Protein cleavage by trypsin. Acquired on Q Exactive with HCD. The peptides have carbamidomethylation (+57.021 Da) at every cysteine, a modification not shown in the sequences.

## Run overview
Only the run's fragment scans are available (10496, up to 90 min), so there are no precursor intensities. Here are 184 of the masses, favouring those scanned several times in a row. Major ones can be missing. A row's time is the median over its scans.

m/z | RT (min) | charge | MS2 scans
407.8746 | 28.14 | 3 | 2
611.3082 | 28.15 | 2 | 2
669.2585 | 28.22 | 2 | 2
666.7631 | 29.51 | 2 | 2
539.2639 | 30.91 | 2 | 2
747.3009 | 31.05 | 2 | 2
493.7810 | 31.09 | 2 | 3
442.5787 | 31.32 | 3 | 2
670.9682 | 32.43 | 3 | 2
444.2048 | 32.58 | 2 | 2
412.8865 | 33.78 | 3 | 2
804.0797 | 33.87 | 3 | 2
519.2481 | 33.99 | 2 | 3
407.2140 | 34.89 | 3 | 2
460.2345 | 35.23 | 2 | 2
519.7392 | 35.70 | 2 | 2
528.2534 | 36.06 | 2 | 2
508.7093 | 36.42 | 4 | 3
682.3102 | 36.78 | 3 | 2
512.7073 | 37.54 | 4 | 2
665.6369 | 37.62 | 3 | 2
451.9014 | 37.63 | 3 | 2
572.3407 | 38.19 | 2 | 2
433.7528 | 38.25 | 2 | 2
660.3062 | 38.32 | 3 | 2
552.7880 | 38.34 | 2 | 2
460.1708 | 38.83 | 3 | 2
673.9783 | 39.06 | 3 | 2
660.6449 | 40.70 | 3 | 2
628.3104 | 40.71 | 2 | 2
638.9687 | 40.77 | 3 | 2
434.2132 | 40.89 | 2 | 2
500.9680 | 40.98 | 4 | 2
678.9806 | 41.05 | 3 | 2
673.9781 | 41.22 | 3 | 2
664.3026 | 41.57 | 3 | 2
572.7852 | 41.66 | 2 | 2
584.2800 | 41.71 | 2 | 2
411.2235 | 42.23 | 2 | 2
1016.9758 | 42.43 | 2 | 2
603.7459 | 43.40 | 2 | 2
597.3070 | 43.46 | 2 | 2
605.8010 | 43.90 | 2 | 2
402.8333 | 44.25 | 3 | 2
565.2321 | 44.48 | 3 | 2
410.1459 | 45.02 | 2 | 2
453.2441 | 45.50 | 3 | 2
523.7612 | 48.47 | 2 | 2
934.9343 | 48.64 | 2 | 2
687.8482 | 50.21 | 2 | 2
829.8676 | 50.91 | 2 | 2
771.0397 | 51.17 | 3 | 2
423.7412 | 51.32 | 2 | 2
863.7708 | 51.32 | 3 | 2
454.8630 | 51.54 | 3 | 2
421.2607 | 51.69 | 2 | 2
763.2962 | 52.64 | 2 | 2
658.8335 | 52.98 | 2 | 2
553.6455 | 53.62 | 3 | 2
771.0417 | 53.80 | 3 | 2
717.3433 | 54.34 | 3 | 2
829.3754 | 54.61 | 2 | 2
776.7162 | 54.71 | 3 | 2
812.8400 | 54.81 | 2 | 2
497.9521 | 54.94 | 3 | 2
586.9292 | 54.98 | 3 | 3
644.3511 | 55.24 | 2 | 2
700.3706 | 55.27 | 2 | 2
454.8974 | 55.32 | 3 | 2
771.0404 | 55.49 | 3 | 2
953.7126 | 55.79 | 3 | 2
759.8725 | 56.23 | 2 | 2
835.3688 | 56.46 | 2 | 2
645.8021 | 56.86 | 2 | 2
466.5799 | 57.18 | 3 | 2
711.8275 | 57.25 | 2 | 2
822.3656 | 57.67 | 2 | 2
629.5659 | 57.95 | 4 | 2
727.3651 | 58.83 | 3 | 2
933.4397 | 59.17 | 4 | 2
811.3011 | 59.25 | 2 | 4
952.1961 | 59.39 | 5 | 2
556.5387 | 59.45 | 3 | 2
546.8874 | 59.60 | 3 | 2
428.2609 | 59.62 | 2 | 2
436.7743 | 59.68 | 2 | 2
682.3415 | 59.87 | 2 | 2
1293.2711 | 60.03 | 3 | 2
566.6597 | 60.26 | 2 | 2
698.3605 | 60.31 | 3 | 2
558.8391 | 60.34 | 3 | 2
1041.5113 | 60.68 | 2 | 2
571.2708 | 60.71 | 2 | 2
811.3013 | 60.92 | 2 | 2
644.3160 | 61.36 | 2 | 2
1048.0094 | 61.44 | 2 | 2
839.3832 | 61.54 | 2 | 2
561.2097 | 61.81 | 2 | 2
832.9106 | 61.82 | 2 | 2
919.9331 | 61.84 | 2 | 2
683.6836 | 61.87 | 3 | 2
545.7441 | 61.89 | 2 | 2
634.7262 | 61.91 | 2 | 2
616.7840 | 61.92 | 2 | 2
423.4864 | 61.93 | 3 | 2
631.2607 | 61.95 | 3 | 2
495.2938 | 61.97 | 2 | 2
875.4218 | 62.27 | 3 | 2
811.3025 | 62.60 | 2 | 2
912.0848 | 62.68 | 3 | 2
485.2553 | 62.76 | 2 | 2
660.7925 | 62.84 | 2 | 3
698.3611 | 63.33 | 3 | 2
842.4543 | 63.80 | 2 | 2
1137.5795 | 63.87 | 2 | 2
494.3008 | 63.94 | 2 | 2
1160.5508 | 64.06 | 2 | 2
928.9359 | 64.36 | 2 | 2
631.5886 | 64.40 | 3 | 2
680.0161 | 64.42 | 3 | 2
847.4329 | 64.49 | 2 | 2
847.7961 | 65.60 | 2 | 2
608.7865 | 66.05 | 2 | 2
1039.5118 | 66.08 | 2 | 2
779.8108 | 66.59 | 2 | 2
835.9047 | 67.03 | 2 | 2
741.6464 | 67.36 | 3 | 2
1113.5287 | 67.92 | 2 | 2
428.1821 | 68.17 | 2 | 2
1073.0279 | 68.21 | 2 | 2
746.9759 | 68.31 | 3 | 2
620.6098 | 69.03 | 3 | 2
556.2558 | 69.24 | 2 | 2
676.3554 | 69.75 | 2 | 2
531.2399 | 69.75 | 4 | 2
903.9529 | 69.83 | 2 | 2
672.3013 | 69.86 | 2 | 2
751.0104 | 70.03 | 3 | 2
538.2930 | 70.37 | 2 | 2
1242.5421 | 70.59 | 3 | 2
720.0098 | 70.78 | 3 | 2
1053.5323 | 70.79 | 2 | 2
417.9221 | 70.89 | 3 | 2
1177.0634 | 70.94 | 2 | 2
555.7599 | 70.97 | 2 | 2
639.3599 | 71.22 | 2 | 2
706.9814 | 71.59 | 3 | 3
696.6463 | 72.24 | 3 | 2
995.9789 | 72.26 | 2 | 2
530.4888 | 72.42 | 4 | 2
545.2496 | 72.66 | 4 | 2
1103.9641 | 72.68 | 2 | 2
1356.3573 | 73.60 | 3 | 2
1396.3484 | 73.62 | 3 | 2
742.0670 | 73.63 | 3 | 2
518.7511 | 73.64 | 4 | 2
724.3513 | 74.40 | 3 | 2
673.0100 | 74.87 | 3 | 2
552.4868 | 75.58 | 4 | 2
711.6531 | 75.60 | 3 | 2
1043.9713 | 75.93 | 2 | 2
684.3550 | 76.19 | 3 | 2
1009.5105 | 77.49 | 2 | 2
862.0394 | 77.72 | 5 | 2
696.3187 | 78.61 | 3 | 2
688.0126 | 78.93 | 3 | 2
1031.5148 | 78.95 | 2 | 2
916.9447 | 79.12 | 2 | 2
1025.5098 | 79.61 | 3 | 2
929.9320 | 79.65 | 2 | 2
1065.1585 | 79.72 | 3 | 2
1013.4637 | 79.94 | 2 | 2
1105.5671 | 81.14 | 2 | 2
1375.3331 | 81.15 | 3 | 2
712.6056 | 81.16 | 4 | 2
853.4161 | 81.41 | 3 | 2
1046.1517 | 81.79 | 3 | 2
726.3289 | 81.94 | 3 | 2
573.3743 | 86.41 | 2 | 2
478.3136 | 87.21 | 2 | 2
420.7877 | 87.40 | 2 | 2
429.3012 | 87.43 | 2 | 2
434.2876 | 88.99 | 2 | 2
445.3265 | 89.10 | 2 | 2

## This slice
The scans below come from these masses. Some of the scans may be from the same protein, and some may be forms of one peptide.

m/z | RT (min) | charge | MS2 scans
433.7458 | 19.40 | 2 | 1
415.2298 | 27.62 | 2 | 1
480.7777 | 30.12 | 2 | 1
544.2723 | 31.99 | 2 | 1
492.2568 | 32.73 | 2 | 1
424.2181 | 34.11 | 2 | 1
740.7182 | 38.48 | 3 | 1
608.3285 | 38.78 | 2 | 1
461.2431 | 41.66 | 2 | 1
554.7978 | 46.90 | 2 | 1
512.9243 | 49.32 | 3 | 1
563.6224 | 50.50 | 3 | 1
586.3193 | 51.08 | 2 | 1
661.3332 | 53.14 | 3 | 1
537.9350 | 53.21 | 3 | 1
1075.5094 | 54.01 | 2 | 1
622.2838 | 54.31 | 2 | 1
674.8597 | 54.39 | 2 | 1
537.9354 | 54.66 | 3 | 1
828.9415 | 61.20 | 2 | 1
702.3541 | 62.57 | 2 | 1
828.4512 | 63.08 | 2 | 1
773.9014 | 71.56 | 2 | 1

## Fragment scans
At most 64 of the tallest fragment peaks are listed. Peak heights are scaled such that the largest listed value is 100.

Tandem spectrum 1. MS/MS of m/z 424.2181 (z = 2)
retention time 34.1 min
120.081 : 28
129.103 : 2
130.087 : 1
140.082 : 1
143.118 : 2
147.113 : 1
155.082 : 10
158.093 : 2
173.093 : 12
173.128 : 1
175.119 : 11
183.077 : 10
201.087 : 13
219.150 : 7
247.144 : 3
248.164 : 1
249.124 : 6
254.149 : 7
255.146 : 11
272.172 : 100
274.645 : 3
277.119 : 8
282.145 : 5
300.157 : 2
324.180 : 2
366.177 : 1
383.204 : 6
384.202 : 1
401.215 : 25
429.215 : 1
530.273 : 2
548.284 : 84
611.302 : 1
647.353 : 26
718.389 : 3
Peak labels: [(175.12, "y1"), (272.17, "y2"), (401.22, "y3"), (548.28, "y4"), (274.65, "y4²⁺"), (647.35, "y5"), (324.18, "y5²⁺"), (718.39, "y6"), (201.09, "b2"), (300.16, "b3"), (158.09, "y1-NH3"), (255.15, "y2-NH3"), (383.20, "y3-H2O"), (530.27, "y4-H2O"), (183.08, "b2-H2O"), (282.15, "b3-H2O"), (429.22, "b4-H2O"), (173.09, "a2"), (219.15, "VF-CO internal"), (247.14, "VF internal"), (249.12, "FE-CO internal"), (277.12, "FE internal"), (120.08, "immonium F")]
Peptide candidates:
* EAVFEPR - confident

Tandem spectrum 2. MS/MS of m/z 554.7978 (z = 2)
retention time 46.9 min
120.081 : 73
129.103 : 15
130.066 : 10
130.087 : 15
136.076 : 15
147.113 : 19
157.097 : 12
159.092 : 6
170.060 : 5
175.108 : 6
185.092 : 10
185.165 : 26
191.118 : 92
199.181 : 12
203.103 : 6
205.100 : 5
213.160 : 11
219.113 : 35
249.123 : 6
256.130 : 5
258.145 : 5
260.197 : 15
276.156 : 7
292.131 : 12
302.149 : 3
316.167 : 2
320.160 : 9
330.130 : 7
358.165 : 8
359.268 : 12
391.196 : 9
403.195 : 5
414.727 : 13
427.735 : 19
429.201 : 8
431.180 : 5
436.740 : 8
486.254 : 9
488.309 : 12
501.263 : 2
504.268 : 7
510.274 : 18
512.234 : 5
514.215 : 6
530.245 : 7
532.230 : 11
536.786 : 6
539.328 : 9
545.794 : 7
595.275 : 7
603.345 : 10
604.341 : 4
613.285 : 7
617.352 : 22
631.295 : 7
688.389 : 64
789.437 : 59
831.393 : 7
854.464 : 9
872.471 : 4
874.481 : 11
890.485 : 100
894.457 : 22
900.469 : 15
Peak labels: [(147.11, "y1"), (260.20, "y2"), (359.27, "y3"), (488.31, "y4"), (617.35, "y5"), (688.39, "y6"), (789.44, "y7"), (890.49, "y8"), (219.11, "b2"), (320.16, "b3"), (129.10, "y1-H2O"), (130.09, "y1-NH3"), (872.47, "y8-H2O"), (436.74, "y8-H2O²⁺"), (510.27, "y9-H2O²⁺"), (302.15, "b3-H2O"), (403.20, "b4-H2O"), (831.39, "b8-H2O"), (191.12, "a2"), (545.79, "p-H2O²⁺"), (175.11, "TT-CO internal"), (185.09, "TT-H2O internal"), (185.17, "VI-CO internal"), (203.10, "TT internal"), (213.16, "VI internal"), (249.12, "FT internal"), (330.13, "AEE internal"), (429.20, "AEEV internal"), (431.18, "TAEE internal"), (120.08, "immonium F")]
Peptide candidates:
* AFTTAEEVIK - confident

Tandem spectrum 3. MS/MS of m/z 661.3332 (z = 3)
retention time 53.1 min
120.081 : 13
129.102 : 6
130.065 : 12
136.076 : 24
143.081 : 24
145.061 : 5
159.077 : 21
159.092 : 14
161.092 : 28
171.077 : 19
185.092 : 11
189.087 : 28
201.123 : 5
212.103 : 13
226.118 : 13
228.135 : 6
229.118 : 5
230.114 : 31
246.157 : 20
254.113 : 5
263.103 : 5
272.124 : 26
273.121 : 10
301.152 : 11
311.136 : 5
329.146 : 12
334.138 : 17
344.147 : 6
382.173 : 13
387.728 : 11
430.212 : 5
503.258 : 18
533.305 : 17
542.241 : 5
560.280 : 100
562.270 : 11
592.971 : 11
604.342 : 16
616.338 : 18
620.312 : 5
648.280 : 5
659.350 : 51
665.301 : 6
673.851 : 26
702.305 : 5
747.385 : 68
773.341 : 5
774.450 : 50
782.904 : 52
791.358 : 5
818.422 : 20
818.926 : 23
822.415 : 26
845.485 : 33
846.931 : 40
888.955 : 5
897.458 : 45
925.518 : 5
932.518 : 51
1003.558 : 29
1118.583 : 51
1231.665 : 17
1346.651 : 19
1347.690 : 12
Peak labels: [(533.31, "y5"), (604.34, "y6"), (774.45, "y8"), (387.73, "y8²⁺"), (845.49, "y9"), (932.52, "y10"), (1003.56, "y11"), (1118.58, "y12"), (1231.67, "y13"), (616.34, "y13²⁺"), (673.85, "y14²⁺"), (747.39, "y15²⁺"), (782.90, "y16²⁺"), (818.42, "y17²⁺"), (846.93, "y18²⁺"), (897.46, "y19²⁺"), (189.09, "b2"), (129.10, "y1-H2O"), (171.08, "b2-H2O"), (272.12, "b3-H2O"), (329.15, "b4-H2O"), (161.09, "a2"), (143.08, "AA internal"), (145.06, "GS internal"), (159.08, "TG internal"), (201.12, "DL-CO internal"), (212.10, "TGA-H2O internal"), (229.12, "DL internal"), (230.11, "TGA internal"), (263.10, "FD internal"), (273.12, "GAGS internal"), (301.15, "TGAA internal"), (334.14, "AFD internal"), (344.15, "DLD internal"), (120.08, "immonium F"), (818.93, "y17²⁺ M+1")]
Peptide candidates:
* STTGAAFDLDASAIGAGSNKK - confident

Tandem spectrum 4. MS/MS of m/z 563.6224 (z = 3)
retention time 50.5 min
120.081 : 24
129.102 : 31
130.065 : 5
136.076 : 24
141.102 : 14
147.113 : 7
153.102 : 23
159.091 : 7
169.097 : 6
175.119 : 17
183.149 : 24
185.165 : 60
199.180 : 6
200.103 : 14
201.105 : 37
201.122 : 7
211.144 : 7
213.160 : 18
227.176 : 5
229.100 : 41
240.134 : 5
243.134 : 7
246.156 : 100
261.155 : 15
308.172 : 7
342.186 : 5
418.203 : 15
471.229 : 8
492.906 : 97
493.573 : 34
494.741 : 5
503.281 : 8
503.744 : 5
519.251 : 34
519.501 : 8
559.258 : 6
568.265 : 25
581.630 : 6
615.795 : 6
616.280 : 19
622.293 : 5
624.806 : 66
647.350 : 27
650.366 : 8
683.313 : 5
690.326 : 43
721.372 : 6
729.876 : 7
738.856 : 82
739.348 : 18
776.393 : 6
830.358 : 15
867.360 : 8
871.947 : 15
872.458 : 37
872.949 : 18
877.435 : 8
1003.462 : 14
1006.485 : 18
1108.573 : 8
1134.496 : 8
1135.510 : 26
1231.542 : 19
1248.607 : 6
Peak labels: [(175.12, "y1"), (246.16, "y2"), (418.20, "y4"), (519.25, "y5"), (647.35, "y6"), (776.39, "y7"), (877.44, "y8"), (1006.49, "y9"), (503.74, "y9²⁺"), (1135.51, "y10"), (568.27, "y10²⁺"), (1248.61, "y11"), (624.81, "y11²⁺"), (690.33, "y12²⁺"), (738.86, "y13²⁺"), (492.91, "y13³⁺"), (213.16, "b2"), (494.74, "y9-H2O²⁺"), (559.26, "y10-H2O²⁺"), (615.80, "y11-H2O²⁺"), (185.17, "a2"), (183.15, "LP-CO internal"), (201.11, "PM-CO internal"), (211.14, "LP internal"), (229.10, "PM internal"), (243.13, "IE internal"), (342.19, "LPM internal"), (471.23, "PMIE internal")]
Peptide candidates:
* VLPMIEETEKTGDAR - confident

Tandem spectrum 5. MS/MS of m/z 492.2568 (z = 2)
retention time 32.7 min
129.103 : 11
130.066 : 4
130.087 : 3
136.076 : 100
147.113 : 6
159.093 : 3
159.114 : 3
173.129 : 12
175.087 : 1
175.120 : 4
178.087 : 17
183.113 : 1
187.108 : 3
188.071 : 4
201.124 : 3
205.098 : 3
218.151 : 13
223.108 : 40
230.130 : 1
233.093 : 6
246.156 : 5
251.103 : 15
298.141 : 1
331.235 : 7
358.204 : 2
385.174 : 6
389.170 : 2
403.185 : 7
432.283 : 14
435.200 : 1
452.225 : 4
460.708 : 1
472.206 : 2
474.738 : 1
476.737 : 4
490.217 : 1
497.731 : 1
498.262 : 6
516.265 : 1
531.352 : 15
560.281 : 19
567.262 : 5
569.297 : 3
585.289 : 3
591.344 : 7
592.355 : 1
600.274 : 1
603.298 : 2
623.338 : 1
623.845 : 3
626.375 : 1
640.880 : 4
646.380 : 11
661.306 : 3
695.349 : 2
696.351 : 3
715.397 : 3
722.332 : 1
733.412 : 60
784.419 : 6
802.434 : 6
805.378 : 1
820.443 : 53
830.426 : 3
Peak labels: [(147.11, "y1"), (218.15, "y2"), (331.24, "y3"), (432.28, "y4"), (531.35, "y5"), (646.38, "y6"), (733.41, "y7"), (820.44, "y8"), (251.10, "b2"), (129.10, "y1-H2O"), (130.09, "y1-NH3"), (201.12, "y2-NH3"), (715.40, "y7-H2O"), (358.20, "y7-H2O²⁺"), (802.43, "y8-H2O"), (233.09, "b2-H2O"), (223.11, "a2"), (389.17, "SSDV internal"), (403.19, "SDVT internal"), (136.08, "immonium Y")]
Peptide candidates:
* YSSDVTLAK - confident

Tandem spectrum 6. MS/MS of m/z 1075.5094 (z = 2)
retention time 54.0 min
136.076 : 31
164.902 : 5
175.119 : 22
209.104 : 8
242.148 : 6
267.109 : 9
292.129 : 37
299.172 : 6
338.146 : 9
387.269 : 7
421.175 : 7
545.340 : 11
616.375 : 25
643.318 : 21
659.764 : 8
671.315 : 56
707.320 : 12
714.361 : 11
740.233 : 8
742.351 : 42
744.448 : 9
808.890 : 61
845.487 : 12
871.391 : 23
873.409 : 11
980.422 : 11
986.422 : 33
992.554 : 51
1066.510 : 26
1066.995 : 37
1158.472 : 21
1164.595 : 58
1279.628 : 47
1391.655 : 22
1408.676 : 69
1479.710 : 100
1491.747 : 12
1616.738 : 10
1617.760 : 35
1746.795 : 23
Peak labels: [(175.12, "y1"), (387.27, "y3"), (545.34, "y5"), (616.38, "y6"), (845.49, "y8"), (992.55, "y9"), (1164.60, "y11"), (1279.63, "y12"), (1408.68, "y13"), (1479.71, "y14"), (808.89, "y15²⁺"), (873.41, "y16²⁺"), (292.13, "b3"), (671.32, "b6"), (742.35, "b7"), (871.39, "b8"), (986.42, "b9"), (1158.47, "b11"), (1391.66, "y13-NH3"), (643.32, "a6"), (714.36, "a7"), (1066.51, "p-H2O²⁺"), (1067.00, "p-NH3²⁺"), (209.10, "HA internal"), (267.11, "EH internal"), (338.15, "EHA internal"), (421.18, "GDFT internal"), (136.08, "immonium Y")]
Peptide candidates:
* AGYIEHAEDGDFTQAGTLVR - confident

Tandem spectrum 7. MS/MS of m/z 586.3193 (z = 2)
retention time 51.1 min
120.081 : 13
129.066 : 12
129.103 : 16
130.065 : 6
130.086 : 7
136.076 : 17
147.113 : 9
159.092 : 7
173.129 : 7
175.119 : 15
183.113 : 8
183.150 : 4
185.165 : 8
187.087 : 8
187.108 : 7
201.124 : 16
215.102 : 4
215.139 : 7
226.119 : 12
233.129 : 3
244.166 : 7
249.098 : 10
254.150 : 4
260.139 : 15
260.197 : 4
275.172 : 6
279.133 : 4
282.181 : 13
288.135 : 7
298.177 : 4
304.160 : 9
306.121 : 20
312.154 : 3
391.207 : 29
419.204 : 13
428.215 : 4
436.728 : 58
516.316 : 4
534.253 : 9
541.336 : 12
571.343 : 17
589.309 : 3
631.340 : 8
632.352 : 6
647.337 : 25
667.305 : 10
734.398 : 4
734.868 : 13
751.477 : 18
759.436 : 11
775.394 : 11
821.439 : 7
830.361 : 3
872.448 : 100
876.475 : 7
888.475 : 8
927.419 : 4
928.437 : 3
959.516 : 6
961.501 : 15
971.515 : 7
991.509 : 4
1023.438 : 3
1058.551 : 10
Peak labels: [(175.12, "y1"), (304.16, "y2"), (534.25, "y4"), (647.34, "y5"), (775.39, "y6"), (872.45, "y7"), (436.73, "y7²⁺"), (971.52, "y8"), (1058.55, "y9"), (201.12, "b2"), (428.22, "y7-NH3²⁺"), (183.11, "b2-H2O"), (282.18, "b3-H2O"), (173.13, "a2"), (187.11, "SV internal"), (215.14, "LT internal"), (226.12, "PQ internal")]
Peptide candidates:
* ISVPQLTEER - confident

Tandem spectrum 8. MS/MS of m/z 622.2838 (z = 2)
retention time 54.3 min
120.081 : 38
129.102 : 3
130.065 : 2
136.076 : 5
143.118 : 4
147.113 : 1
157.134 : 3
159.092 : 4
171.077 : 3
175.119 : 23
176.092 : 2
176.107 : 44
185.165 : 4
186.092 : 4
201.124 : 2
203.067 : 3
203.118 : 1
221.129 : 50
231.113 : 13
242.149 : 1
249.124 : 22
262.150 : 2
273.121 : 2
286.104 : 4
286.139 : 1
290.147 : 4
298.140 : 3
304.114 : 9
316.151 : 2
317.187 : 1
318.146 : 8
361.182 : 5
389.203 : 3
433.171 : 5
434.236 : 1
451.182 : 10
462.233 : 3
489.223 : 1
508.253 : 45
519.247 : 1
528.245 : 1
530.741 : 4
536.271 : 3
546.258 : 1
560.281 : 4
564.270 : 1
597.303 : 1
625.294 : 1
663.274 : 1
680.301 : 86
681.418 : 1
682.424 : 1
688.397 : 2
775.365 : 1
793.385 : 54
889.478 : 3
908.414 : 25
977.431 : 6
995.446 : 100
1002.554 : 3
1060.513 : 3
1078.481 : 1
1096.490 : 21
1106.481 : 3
Peak labels: [(175.12, "y1"), (290.15, "y2"), (361.18, "y3"), (508.25, "y4"), (680.30, "y6"), (793.39, "y7"), (908.41, "y8"), (995.45, "y9"), (1096.49, "y10"), (249.12, "b2"), (451.18, "b4"), (564.27, "b5"), (273.12, "y2-NH3"), (663.27, "y6-NH3"), (977.43, "y9-H2O"), (489.22, "y9-H2O²⁺"), (1078.48, "y10-H2O"), (231.11, "b2-H2O"), (318.15, "b3-H2O"), (433.17, "b4-H2O"), (546.26, "b5-H2O"), (221.13, "a2"), (536.27, "a5"), (203.07, "SD internal"), (286.10, "TSD-H2O internal"), (286.14, "DLG internal"), (298.14, "SDL-H2O internal"), (304.11, "TSD internal"), (316.15, "SDL internal"), (120.08, "immonium F")]
Peptide candidates:
* FTSDLGDFADR - confident

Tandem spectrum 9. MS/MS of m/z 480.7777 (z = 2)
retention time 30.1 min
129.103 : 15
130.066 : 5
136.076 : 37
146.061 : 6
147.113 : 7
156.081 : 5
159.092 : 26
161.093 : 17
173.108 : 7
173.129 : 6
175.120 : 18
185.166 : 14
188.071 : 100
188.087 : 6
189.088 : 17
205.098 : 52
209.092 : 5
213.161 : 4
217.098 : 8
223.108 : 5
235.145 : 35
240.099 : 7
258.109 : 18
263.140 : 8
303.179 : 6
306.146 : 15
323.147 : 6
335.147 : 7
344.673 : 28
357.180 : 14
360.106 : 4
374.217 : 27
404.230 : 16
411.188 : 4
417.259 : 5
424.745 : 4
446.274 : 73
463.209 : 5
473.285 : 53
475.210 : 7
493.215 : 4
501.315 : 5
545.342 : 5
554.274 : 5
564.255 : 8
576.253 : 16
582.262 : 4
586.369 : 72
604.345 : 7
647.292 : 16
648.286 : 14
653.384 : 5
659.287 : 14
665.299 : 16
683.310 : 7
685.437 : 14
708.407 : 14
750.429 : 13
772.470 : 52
Peak labels: [(175.12, "y1"), (303.18, "y3"), (374.22, "y4"), (473.29, "y5"), (586.37, "y6"), (685.44, "y7"), (772.47, "y8"), (189.09, "b2"), (258.11, "b3-H2O"), (357.18, "b4-H2O"), (161.09, "a2")]
Peptide candidates:
* TSSVIVAGAR - confident

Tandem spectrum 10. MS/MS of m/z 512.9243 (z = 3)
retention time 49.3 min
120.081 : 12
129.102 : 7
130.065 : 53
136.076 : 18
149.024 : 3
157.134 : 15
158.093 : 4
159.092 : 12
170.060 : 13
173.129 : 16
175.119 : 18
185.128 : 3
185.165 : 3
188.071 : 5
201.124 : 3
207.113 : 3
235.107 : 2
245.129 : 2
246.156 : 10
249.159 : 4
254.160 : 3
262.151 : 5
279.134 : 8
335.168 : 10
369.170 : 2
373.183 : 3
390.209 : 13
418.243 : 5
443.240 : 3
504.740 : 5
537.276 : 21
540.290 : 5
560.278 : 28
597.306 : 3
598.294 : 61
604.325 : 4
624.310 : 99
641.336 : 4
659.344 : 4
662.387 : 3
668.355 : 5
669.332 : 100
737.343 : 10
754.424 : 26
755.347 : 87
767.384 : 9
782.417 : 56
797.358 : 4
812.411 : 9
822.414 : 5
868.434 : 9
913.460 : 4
Peak labels: [(175.12, "y1"), (262.15, "y2"), (390.21, "y3"), (537.28, "y4"), (624.31, "y5"), (755.35, "y6"), (868.43, "y7"), (254.16, "b2"), (598.29, "b6"), (669.33, "b7"), (335.17, "b7²⁺"), (782.42, "b8"), (913.46, "b9"), (158.09, "y1-NH3"), (373.18, "y3-NH3"), (737.34, "y6-H2O"), (369.17, "y6-H2O²⁺"), (641.34, "a7"), (754.42, "a8"), (157.13, "AI-CO internal"), (185.13, "AI internal"), (207.11, "SF-CO internal"), (235.11, "SF internal"), (120.08, "immonium F")]
Peptide candidates:
* RPGTADAIMSFQSR - confident

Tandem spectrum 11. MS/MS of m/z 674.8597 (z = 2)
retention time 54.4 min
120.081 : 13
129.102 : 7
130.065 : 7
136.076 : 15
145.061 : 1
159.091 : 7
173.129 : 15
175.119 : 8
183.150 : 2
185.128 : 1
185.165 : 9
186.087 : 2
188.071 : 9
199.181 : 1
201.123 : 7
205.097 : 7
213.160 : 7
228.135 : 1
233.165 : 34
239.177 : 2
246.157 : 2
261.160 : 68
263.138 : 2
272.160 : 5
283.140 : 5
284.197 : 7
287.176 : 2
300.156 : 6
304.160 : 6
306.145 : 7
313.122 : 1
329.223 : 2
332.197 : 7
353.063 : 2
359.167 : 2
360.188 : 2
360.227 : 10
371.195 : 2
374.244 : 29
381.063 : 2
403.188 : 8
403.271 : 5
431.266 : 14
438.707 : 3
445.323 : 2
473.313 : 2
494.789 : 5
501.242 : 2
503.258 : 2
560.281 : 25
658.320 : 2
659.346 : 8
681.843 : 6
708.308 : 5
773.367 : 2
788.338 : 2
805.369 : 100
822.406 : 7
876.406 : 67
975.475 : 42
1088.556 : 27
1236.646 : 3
Peak labels: [(175.12, "y1"), (304.16, "y2"), (805.37, "y7"), (403.19, "y7²⁺"), (876.41, "y8"), (438.71, "y8²⁺"), (975.48, "y9"), (1088.56, "y10"), (261.16, "b2"), (374.24, "b3"), (473.31, "b4"), (788.34, "y7-NH3"), (233.17, "a2"), (185.17, "LV-CO internal"), (213.16, "LV internal"), (284.20, "LVA internal"), (360.23, "FLV internal"), (431.27, "FLVA internal"), (120.08, "immonium F")]
Peptide candidates:
* IFLVAPSSTEER - confident

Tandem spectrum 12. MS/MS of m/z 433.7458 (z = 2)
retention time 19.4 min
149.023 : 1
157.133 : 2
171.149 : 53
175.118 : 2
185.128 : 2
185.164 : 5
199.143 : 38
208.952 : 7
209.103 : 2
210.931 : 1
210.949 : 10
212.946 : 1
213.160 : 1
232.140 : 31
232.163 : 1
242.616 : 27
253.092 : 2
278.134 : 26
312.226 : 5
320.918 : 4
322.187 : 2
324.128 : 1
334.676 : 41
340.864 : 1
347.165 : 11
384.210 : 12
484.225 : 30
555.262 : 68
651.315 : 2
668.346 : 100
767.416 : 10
Peak labels: [(175.12, "y1"), (232.14, "y2"), (347.17, "y3"), (484.23, "y4"), (242.62, "y4²⁺"), (555.26, "y5"), (278.13, "y5²⁺"), (668.35, "y6"), (334.68, "y6²⁺"), (767.42, "y7"), (384.21, "y7²⁺"), (199.14, "b2"), (312.23, "b3"), (651.32, "y6-NH3"), (171.15, "a2"), (157.13, "IA-CO internal"), (185.13, "IA internal"), (185.16, "VI-CO internal"), (209.10, "AH internal"), (213.16, "VI internal"), (253.09, "HD internal"), (322.19, "IAH internal"), (324.13, "AHD internal")]
Peptide candidates:
* VVIAHDGR - confident

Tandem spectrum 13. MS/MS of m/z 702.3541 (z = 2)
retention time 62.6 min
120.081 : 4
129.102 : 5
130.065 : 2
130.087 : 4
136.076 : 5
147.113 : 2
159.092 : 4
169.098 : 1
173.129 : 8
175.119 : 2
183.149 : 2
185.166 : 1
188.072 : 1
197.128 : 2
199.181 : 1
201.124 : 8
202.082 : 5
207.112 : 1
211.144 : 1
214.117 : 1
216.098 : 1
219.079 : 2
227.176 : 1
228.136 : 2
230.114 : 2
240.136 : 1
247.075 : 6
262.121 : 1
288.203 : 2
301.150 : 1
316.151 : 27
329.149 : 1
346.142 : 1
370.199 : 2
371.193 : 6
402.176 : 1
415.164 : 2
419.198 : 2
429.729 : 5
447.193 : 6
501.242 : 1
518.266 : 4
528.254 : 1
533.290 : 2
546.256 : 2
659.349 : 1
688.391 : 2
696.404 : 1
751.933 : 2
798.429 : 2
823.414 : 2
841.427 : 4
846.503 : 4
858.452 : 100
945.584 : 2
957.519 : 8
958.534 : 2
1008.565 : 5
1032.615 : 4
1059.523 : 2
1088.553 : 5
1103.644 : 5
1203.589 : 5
Peak labels: [(175.12, "y1"), (533.29, "y4"), (858.45, "y7"), (429.73, "y7²⁺"), (957.52, "y8"), (1088.55, "y9"), (1203.59, "y10"), (201.12, "b2"), (316.15, "b3"), (447.19, "b4"), (546.26, "b5"), (841.43, "y7-NH3"), (528.25, "b5-H2O"), (173.13, "a2"), (419.20, "a4"), (518.27, "a5"), (197.13, "VP internal"), (219.08, "DM-CO internal"), (247.08, "DM internal"), (346.14, "DMV internal")]
Peptide candidates:
* SLDMVPVECVVR - confident

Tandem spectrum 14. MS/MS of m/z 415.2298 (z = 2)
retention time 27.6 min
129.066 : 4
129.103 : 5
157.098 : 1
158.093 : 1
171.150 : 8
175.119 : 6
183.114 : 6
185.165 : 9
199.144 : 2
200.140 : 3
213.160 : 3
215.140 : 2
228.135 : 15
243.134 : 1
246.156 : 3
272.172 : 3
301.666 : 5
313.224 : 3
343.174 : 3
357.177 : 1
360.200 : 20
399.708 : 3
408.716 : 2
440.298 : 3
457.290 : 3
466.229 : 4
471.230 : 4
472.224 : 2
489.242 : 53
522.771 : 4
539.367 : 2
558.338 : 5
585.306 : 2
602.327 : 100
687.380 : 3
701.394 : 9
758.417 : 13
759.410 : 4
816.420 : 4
Peak labels: [(175.12, "y1"), (246.16, "y2"), (360.20, "y3"), (489.24, "y4"), (602.33, "y5"), (301.67, "y5²⁺"), (701.39, "y6"), (758.42, "y7"), (129.07, "b2"), (228.14, "b3"), (158.09, "y1-NH3"), (343.17, "y3-NH3"), (471.23, "y4-H2O"), (585.31, "y5-NH3"), (200.14, "a3"), (129.10, "GV-CO internal"), (157.10, "GV internal"), (185.17, "VL-CO internal"), (213.16, "VL internal"), (215.14, "LE-CO internal"), (243.13, "LE internal"), (357.18, "LEN internal")]
Peptide candidates:
* AGVLENAR - confident

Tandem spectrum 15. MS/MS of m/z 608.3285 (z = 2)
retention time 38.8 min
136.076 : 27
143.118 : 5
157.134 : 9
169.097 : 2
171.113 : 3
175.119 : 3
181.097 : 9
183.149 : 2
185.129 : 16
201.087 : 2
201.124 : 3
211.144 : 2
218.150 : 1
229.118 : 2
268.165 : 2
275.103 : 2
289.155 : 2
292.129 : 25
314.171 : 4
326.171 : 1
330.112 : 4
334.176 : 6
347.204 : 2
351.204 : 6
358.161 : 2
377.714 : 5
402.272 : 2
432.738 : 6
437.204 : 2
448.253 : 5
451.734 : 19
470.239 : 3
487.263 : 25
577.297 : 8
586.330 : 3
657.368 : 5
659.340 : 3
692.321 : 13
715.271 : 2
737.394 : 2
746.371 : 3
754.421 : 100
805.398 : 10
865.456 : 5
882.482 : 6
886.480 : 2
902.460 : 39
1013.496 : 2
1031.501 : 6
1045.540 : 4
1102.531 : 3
Peak labels: [(175.12, "y1"), (487.26, "y4"), (586.33, "y5"), (657.37, "y6"), (754.42, "y7"), (377.71, "y7²⁺"), (882.48, "y8"), (1045.54, "y9"), (171.11, "b2"), (334.18, "b3"), (470.24, "y4-NH3"), (737.39, "y7-NH3"), (865.46, "y8-NH3"), (432.74, "y8-H2O²⁺"), (143.12, "a2"), (169.10, "PA internal"), (268.17, "PAV internal"), (292.13, "YQ internal"), (136.08, "immonium Y")]
Peptide candidates:
* GIYQPAVPQSR - confident

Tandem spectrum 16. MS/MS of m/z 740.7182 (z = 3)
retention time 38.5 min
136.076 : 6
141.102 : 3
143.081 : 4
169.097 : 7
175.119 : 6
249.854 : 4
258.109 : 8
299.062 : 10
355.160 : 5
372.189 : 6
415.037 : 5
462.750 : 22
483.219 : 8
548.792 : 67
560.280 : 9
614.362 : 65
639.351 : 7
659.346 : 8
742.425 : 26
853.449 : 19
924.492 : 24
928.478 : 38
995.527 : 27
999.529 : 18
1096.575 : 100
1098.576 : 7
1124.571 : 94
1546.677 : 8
Peak labels: [(175.12, "y1"), (614.36, "y6"), (742.43, "y7"), (928.48, "y9"), (999.53, "y10"), (1096.58, "y11"), (548.79, "y11²⁺"), (258.11, "b3"), (853.45, "b9"), (924.49, "b10"), (462.75, "b10²⁺"), (995.53, "b11"), (1124.57, "b12"), (141.10, "PA-CO internal"), (143.08, "AA internal"), (169.10, "PA internal"), (355.16, "EQP internal"), (483.22, "PAGEQ internal")]
Peptide candidates:
* AGEVGRSPVAAEPAGEQPISAAR - fairly confident

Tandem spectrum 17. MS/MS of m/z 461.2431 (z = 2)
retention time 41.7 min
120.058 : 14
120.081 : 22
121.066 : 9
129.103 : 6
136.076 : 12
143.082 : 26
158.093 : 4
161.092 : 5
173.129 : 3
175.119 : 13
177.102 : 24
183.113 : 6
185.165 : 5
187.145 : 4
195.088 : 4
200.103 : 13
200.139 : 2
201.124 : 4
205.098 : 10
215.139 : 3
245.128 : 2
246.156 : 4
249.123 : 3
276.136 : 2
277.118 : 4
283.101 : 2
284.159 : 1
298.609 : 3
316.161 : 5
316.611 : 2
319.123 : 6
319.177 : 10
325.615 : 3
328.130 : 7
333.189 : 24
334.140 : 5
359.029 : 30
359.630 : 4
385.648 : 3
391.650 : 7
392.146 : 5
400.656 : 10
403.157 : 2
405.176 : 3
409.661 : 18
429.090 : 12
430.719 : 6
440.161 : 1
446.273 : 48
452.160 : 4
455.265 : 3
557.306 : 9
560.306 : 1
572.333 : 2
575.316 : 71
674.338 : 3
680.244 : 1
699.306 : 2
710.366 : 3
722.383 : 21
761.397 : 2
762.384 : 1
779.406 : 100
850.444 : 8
Peak labels: [(175.12, "y1"), (246.16, "y2"), (333.19, "y3"), (446.27, "y4"), (575.32, "y5"), (722.38, "y6"), (779.41, "y7"), (850.44, "y8"), (143.08, "b2"), (200.10, "b3"), (158.09, "y1-NH3"), (316.16, "y3-NH3"), (557.31, "y5-H2O"), (761.40, "y7-H2O"), (762.38, "y7-NH3"), (173.13, "IS-CO internal"), (177.10, "GF-CO internal"), (183.11, "IS-H2O internal"), (201.12, "IS internal"), (205.10, "GF internal"), (249.12, "FE-CO internal"), (276.14, "AGF internal"), (277.12, "FE internal"), (334.14, "GFE internal"), (405.18, "AGFE internal"), (120.08, "immonium F")]
Peptide candidates:
* AAGFEISAR - confident

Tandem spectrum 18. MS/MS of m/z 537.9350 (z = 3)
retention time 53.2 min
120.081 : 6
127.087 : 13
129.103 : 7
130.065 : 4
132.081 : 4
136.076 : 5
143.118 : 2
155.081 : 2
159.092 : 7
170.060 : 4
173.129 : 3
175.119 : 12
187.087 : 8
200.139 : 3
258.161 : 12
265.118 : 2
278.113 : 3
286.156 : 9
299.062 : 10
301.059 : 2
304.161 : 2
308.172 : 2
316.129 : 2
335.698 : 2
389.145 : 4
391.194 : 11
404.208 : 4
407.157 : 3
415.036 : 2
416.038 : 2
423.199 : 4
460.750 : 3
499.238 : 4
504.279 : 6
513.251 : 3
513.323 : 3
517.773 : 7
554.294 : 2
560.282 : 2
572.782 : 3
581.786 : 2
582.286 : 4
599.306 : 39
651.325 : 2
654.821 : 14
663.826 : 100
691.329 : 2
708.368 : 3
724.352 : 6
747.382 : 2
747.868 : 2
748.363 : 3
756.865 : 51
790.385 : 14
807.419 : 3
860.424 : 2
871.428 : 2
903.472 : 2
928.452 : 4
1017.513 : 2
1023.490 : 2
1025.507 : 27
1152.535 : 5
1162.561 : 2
Peak labels: [(175.12, "y1"), (304.16, "y2"), (807.42, "y6"), (404.21, "y6²⁺"), (460.75, "y7²⁺"), (517.77, "y8²⁺"), (599.31, "y9²⁺"), (663.83, "y10²⁺"), (756.87, "y11²⁺"), (286.16, "b2"), (654.82, "b10²⁺"), (790.39, "y6-NH3"), (903.47, "y7-NH3"), (1017.51, "y8-NH3"), (747.87, "y11-H2O²⁺"), (258.16, "a2"), (278.11, "YN internal"), (316.13, "WE internal"), (389.15, "EYN-H2O internal"), (407.16, "EYN internal"), (136.08, "immonium Y"), (159.09, "immonium W"), (748.36, "y11-H2O²⁺ M+1")]
Peptide candidates:
* VWEYNLPSRYER - confident

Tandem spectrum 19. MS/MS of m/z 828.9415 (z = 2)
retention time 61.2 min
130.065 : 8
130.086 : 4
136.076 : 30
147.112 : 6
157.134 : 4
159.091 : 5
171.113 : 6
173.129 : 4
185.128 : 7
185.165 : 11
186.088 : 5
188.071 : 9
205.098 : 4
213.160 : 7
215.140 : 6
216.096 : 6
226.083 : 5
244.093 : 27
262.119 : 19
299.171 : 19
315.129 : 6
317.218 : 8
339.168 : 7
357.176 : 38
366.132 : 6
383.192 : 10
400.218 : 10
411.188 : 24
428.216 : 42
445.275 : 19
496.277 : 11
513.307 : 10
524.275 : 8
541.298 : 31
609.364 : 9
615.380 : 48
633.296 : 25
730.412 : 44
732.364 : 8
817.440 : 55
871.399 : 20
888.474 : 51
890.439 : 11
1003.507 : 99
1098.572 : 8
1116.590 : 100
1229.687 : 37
Peak labels: [(147.11, "y1"), (317.22, "y3"), (445.28, "y5"), (615.38, "y7"), (730.41, "y8"), (817.44, "y9"), (888.47, "y10"), (1003.51, "y11"), (1116.59, "y12"), (1229.69, "y13"), (185.13, "b2"), (299.17, "b3"), (428.22, "b4"), (541.30, "b5"), (130.09, "y1-NH3"), (400.22, "y9-H2O²⁺"), (1098.57, "y12-H2O"), (411.19, "b4-NH3"), (524.28, "b5-NH3"), (157.13, "a2"), (171.11, "GL internal"), (186.09, "AN internal"), (216.10, "NE-CO internal"), (226.08, "NE-H2O internal"), (244.09, "NE internal"), (315.13, "ANE internal"), (339.17, "NEL-H2O internal"), (357.18, "NEL internal")]
Peptide candidates:
* LANELLDASN(deam)GLGAAVK - confident

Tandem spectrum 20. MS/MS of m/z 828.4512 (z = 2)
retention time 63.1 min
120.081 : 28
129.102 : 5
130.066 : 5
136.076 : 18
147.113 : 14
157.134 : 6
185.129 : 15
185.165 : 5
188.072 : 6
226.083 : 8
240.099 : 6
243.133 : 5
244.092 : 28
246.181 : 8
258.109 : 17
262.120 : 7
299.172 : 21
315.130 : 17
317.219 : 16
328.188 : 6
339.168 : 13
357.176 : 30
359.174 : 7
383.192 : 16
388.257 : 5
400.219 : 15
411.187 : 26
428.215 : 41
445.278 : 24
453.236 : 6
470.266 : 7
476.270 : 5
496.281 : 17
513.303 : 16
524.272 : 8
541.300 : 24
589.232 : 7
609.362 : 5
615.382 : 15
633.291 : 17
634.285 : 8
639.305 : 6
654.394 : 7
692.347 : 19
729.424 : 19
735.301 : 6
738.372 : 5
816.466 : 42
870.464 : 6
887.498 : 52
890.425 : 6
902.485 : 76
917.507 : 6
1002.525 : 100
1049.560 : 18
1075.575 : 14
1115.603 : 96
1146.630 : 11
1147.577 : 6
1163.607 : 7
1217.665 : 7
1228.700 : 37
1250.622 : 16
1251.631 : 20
Relative to scan 19, this peptide measures about 0.98 Da lighter. Shared peaks include that scan's b2, b3, b4, b5, y1, y3, y5 and y7. Shifted by that mass: that scan's y8 to 729.42, y9 to 816.47, y10 to 887.50, y11 to 1002.53, y12 to 1115.60.
Peak labels: [(147.11, "y1"), (246.18, "y2"), (317.22, "y3"), (388.26, "y4"), (445.28, "y5"), (615.38, "y7"), (729.42, "y8"), (816.47, "y9"), (887.50, "y10"), (1002.53, "y11"), (1115.60, "y12"), (1228.70, "y13"), (185.13, "b2"), (299.17, "b3"), (428.22, "b4"), (541.30, "b5"), (129.10, "y1-H2O"), (400.22, "y9-NH3²⁺"), (870.46, "y10-NH3"), (411.19, "b4-NH3"), (524.27, "b5-NH3"), (1251.63, "b13-NH3"), (157.13, "a2"), (513.30, "a5"), (226.08, "NE-H2O internal"), (243.13, "EL internal"), (244.09, "NE internal"), (315.13, "ANE internal"), (339.17, "NEL-H2O internal"), (357.18, "NEL internal")]
Peptide candidates:
* LANELLDASNGLGAAVK - confident

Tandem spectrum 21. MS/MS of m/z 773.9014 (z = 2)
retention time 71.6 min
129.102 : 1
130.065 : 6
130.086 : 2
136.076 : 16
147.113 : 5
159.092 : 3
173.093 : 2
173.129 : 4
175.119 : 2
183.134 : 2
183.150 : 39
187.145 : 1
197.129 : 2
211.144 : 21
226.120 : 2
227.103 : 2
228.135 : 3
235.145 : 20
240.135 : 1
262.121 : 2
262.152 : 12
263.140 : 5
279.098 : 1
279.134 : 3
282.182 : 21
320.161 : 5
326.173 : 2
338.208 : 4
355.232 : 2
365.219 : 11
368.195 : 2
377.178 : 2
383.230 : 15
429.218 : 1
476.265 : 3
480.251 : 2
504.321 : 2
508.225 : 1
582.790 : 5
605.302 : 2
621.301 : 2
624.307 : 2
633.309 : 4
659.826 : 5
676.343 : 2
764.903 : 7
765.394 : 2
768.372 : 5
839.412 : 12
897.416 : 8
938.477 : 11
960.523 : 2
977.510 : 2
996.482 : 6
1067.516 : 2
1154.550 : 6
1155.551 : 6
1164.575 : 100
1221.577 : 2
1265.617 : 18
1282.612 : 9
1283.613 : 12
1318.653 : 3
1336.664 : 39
Peak labels: [(175.12, "y1"), (476.27, "y4"), (605.30, "y5"), (676.34, "y6"), (839.41, "y7"), (938.48, "y8"), (1067.52, "y9"), (1164.58, "y10"), (582.79, "y10²⁺"), (1265.62, "y11"), (633.31, "y11²⁺"), (1336.66, "y12"), (211.14, "b2"), (282.18, "b3"), (383.23, "b4"), (624.31, "y11-H2O²⁺"), (1318.65, "y12-H2O"), (659.83, "y12-H2O²⁺"), (365.22, "b4-H2O"), (183.15, "a2"), (355.23, "a4"), (764.90, "p-H2O²⁺"), (765.39, "p-NH3²⁺"), (173.09, "AT internal"), (227.10, "PE internal"), (326.17, "PEV internal"), (136.08, "immonium Y")]
Peptide candidates:
* PIATPEVYAEMLGR - confident
Probable co-eluting peptide: YVGAGTVEFIMDSR, 2+, precursor 772.87. Ions: y2 262.15, b2 263.14, b3 320.16, y3 377.18, y5 621.30, y6 768.37, y7 897.42, y8 996.48, y10 1154.55, y12 1282.61

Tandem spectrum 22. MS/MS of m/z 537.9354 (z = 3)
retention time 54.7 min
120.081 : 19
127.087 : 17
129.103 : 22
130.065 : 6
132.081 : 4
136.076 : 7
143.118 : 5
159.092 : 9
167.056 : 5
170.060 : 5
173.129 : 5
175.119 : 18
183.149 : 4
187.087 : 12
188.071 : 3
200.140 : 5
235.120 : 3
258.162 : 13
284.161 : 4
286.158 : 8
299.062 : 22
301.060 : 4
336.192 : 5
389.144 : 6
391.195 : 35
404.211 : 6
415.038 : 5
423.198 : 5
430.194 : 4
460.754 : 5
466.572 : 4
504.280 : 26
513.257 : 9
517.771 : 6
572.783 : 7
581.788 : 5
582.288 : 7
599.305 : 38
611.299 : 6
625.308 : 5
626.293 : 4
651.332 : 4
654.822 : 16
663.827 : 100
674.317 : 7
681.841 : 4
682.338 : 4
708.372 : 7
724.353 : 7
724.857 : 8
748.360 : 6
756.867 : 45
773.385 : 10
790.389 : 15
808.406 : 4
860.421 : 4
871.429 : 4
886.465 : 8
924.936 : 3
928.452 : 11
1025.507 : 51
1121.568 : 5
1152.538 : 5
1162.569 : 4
Same precursor as scan 18. Recurring here: that scan's b10²⁺, y1, y6²⁺, y7²⁺, y8²⁺, y9²⁺, y10²⁺ and y11²⁺.
Peak labels: [(175.12, "y1"), (404.21, "y6²⁺"), (460.75, "y7²⁺"), (517.77, "y8²⁺"), (599.31, "y9²⁺"), (663.83, "y10²⁺"), (756.87, "y11²⁺"), (286.16, "b2"), (654.82, "b10²⁺"), (790.39, "y6-NH3"), (748.36, "y11-NH3²⁺"), (258.16, "a2"), (136.08, "immonium Y"), (159.09, "immonium W")]
Peptide candidates:
* VWEYNLPSRYER - confident

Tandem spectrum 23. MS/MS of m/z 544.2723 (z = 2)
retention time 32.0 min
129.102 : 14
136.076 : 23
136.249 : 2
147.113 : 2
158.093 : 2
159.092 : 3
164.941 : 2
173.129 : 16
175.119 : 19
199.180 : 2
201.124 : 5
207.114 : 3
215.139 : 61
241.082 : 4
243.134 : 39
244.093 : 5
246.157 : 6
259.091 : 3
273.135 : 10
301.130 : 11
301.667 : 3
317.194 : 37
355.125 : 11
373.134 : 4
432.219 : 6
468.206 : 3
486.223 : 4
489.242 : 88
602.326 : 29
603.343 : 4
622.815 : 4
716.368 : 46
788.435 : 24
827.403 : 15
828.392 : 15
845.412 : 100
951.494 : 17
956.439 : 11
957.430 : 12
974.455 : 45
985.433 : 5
Peak labels: [(175.12, "y1"), (246.16, "y2"), (317.19, "y3"), (432.22, "y4"), (489.24, "y5"), (602.33, "y6"), (301.67, "y6²⁺"), (716.37, "y7"), (845.41, "y8"), (974.46, "y9"), (243.13, "b2"), (486.22, "b4"), (158.09, "y1-NH3"), (827.40, "y8-H2O"), (828.39, "y8-NH3"), (956.44, "y9-H2O"), (957.43, "y9-NH3"), (468.21, "b4-H2O"), (215.14, "a2"), (241.08, "EE-H2O internal"), (244.09, "EN internal"), (259.09, "EE internal"), (355.13, "EEN-H2O internal"), (373.13, "EEN internal")]
Peptide candidates:
* IEENLGDAAR - confident

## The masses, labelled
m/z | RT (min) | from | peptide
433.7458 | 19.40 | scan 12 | VVIAHDGR
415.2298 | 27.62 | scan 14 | AGVLENAR
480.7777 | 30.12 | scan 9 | TSSVIVAGAR
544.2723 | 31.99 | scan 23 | IEENLGDAAR
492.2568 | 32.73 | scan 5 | YSSDVTLAK
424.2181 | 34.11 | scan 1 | EAVFEPR
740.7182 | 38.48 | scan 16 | AGEVGRSPVAAEPAGEQPISAAR
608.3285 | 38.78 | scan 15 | GIYQPAVPQSR
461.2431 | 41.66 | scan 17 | AAGFEISAR
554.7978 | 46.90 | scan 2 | AFTTAEEVIK
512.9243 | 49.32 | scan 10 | RPGTADAIMSFQSR
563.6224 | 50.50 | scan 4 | VLPMIEETEKTGDAR
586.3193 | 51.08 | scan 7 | ISVPQLTEER
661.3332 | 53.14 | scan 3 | STTGAAFDLDASAIGAGSNKK
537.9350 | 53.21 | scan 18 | VWEYNLPSRYER
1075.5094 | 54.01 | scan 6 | AGYIEHAEDGDFTQAGTLVR
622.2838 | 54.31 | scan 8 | FTSDLGDFADR
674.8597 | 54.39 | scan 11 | IFLVAPSSTEER
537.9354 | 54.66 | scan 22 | VWEYNLPSRYER
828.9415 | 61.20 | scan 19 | LANELLDASN(deam)GLGAAVK
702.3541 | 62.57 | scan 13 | SLDMVPVECVVR
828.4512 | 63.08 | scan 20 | LANELLDASNGLGAAVK
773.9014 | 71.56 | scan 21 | PIATPEVYAEMLGR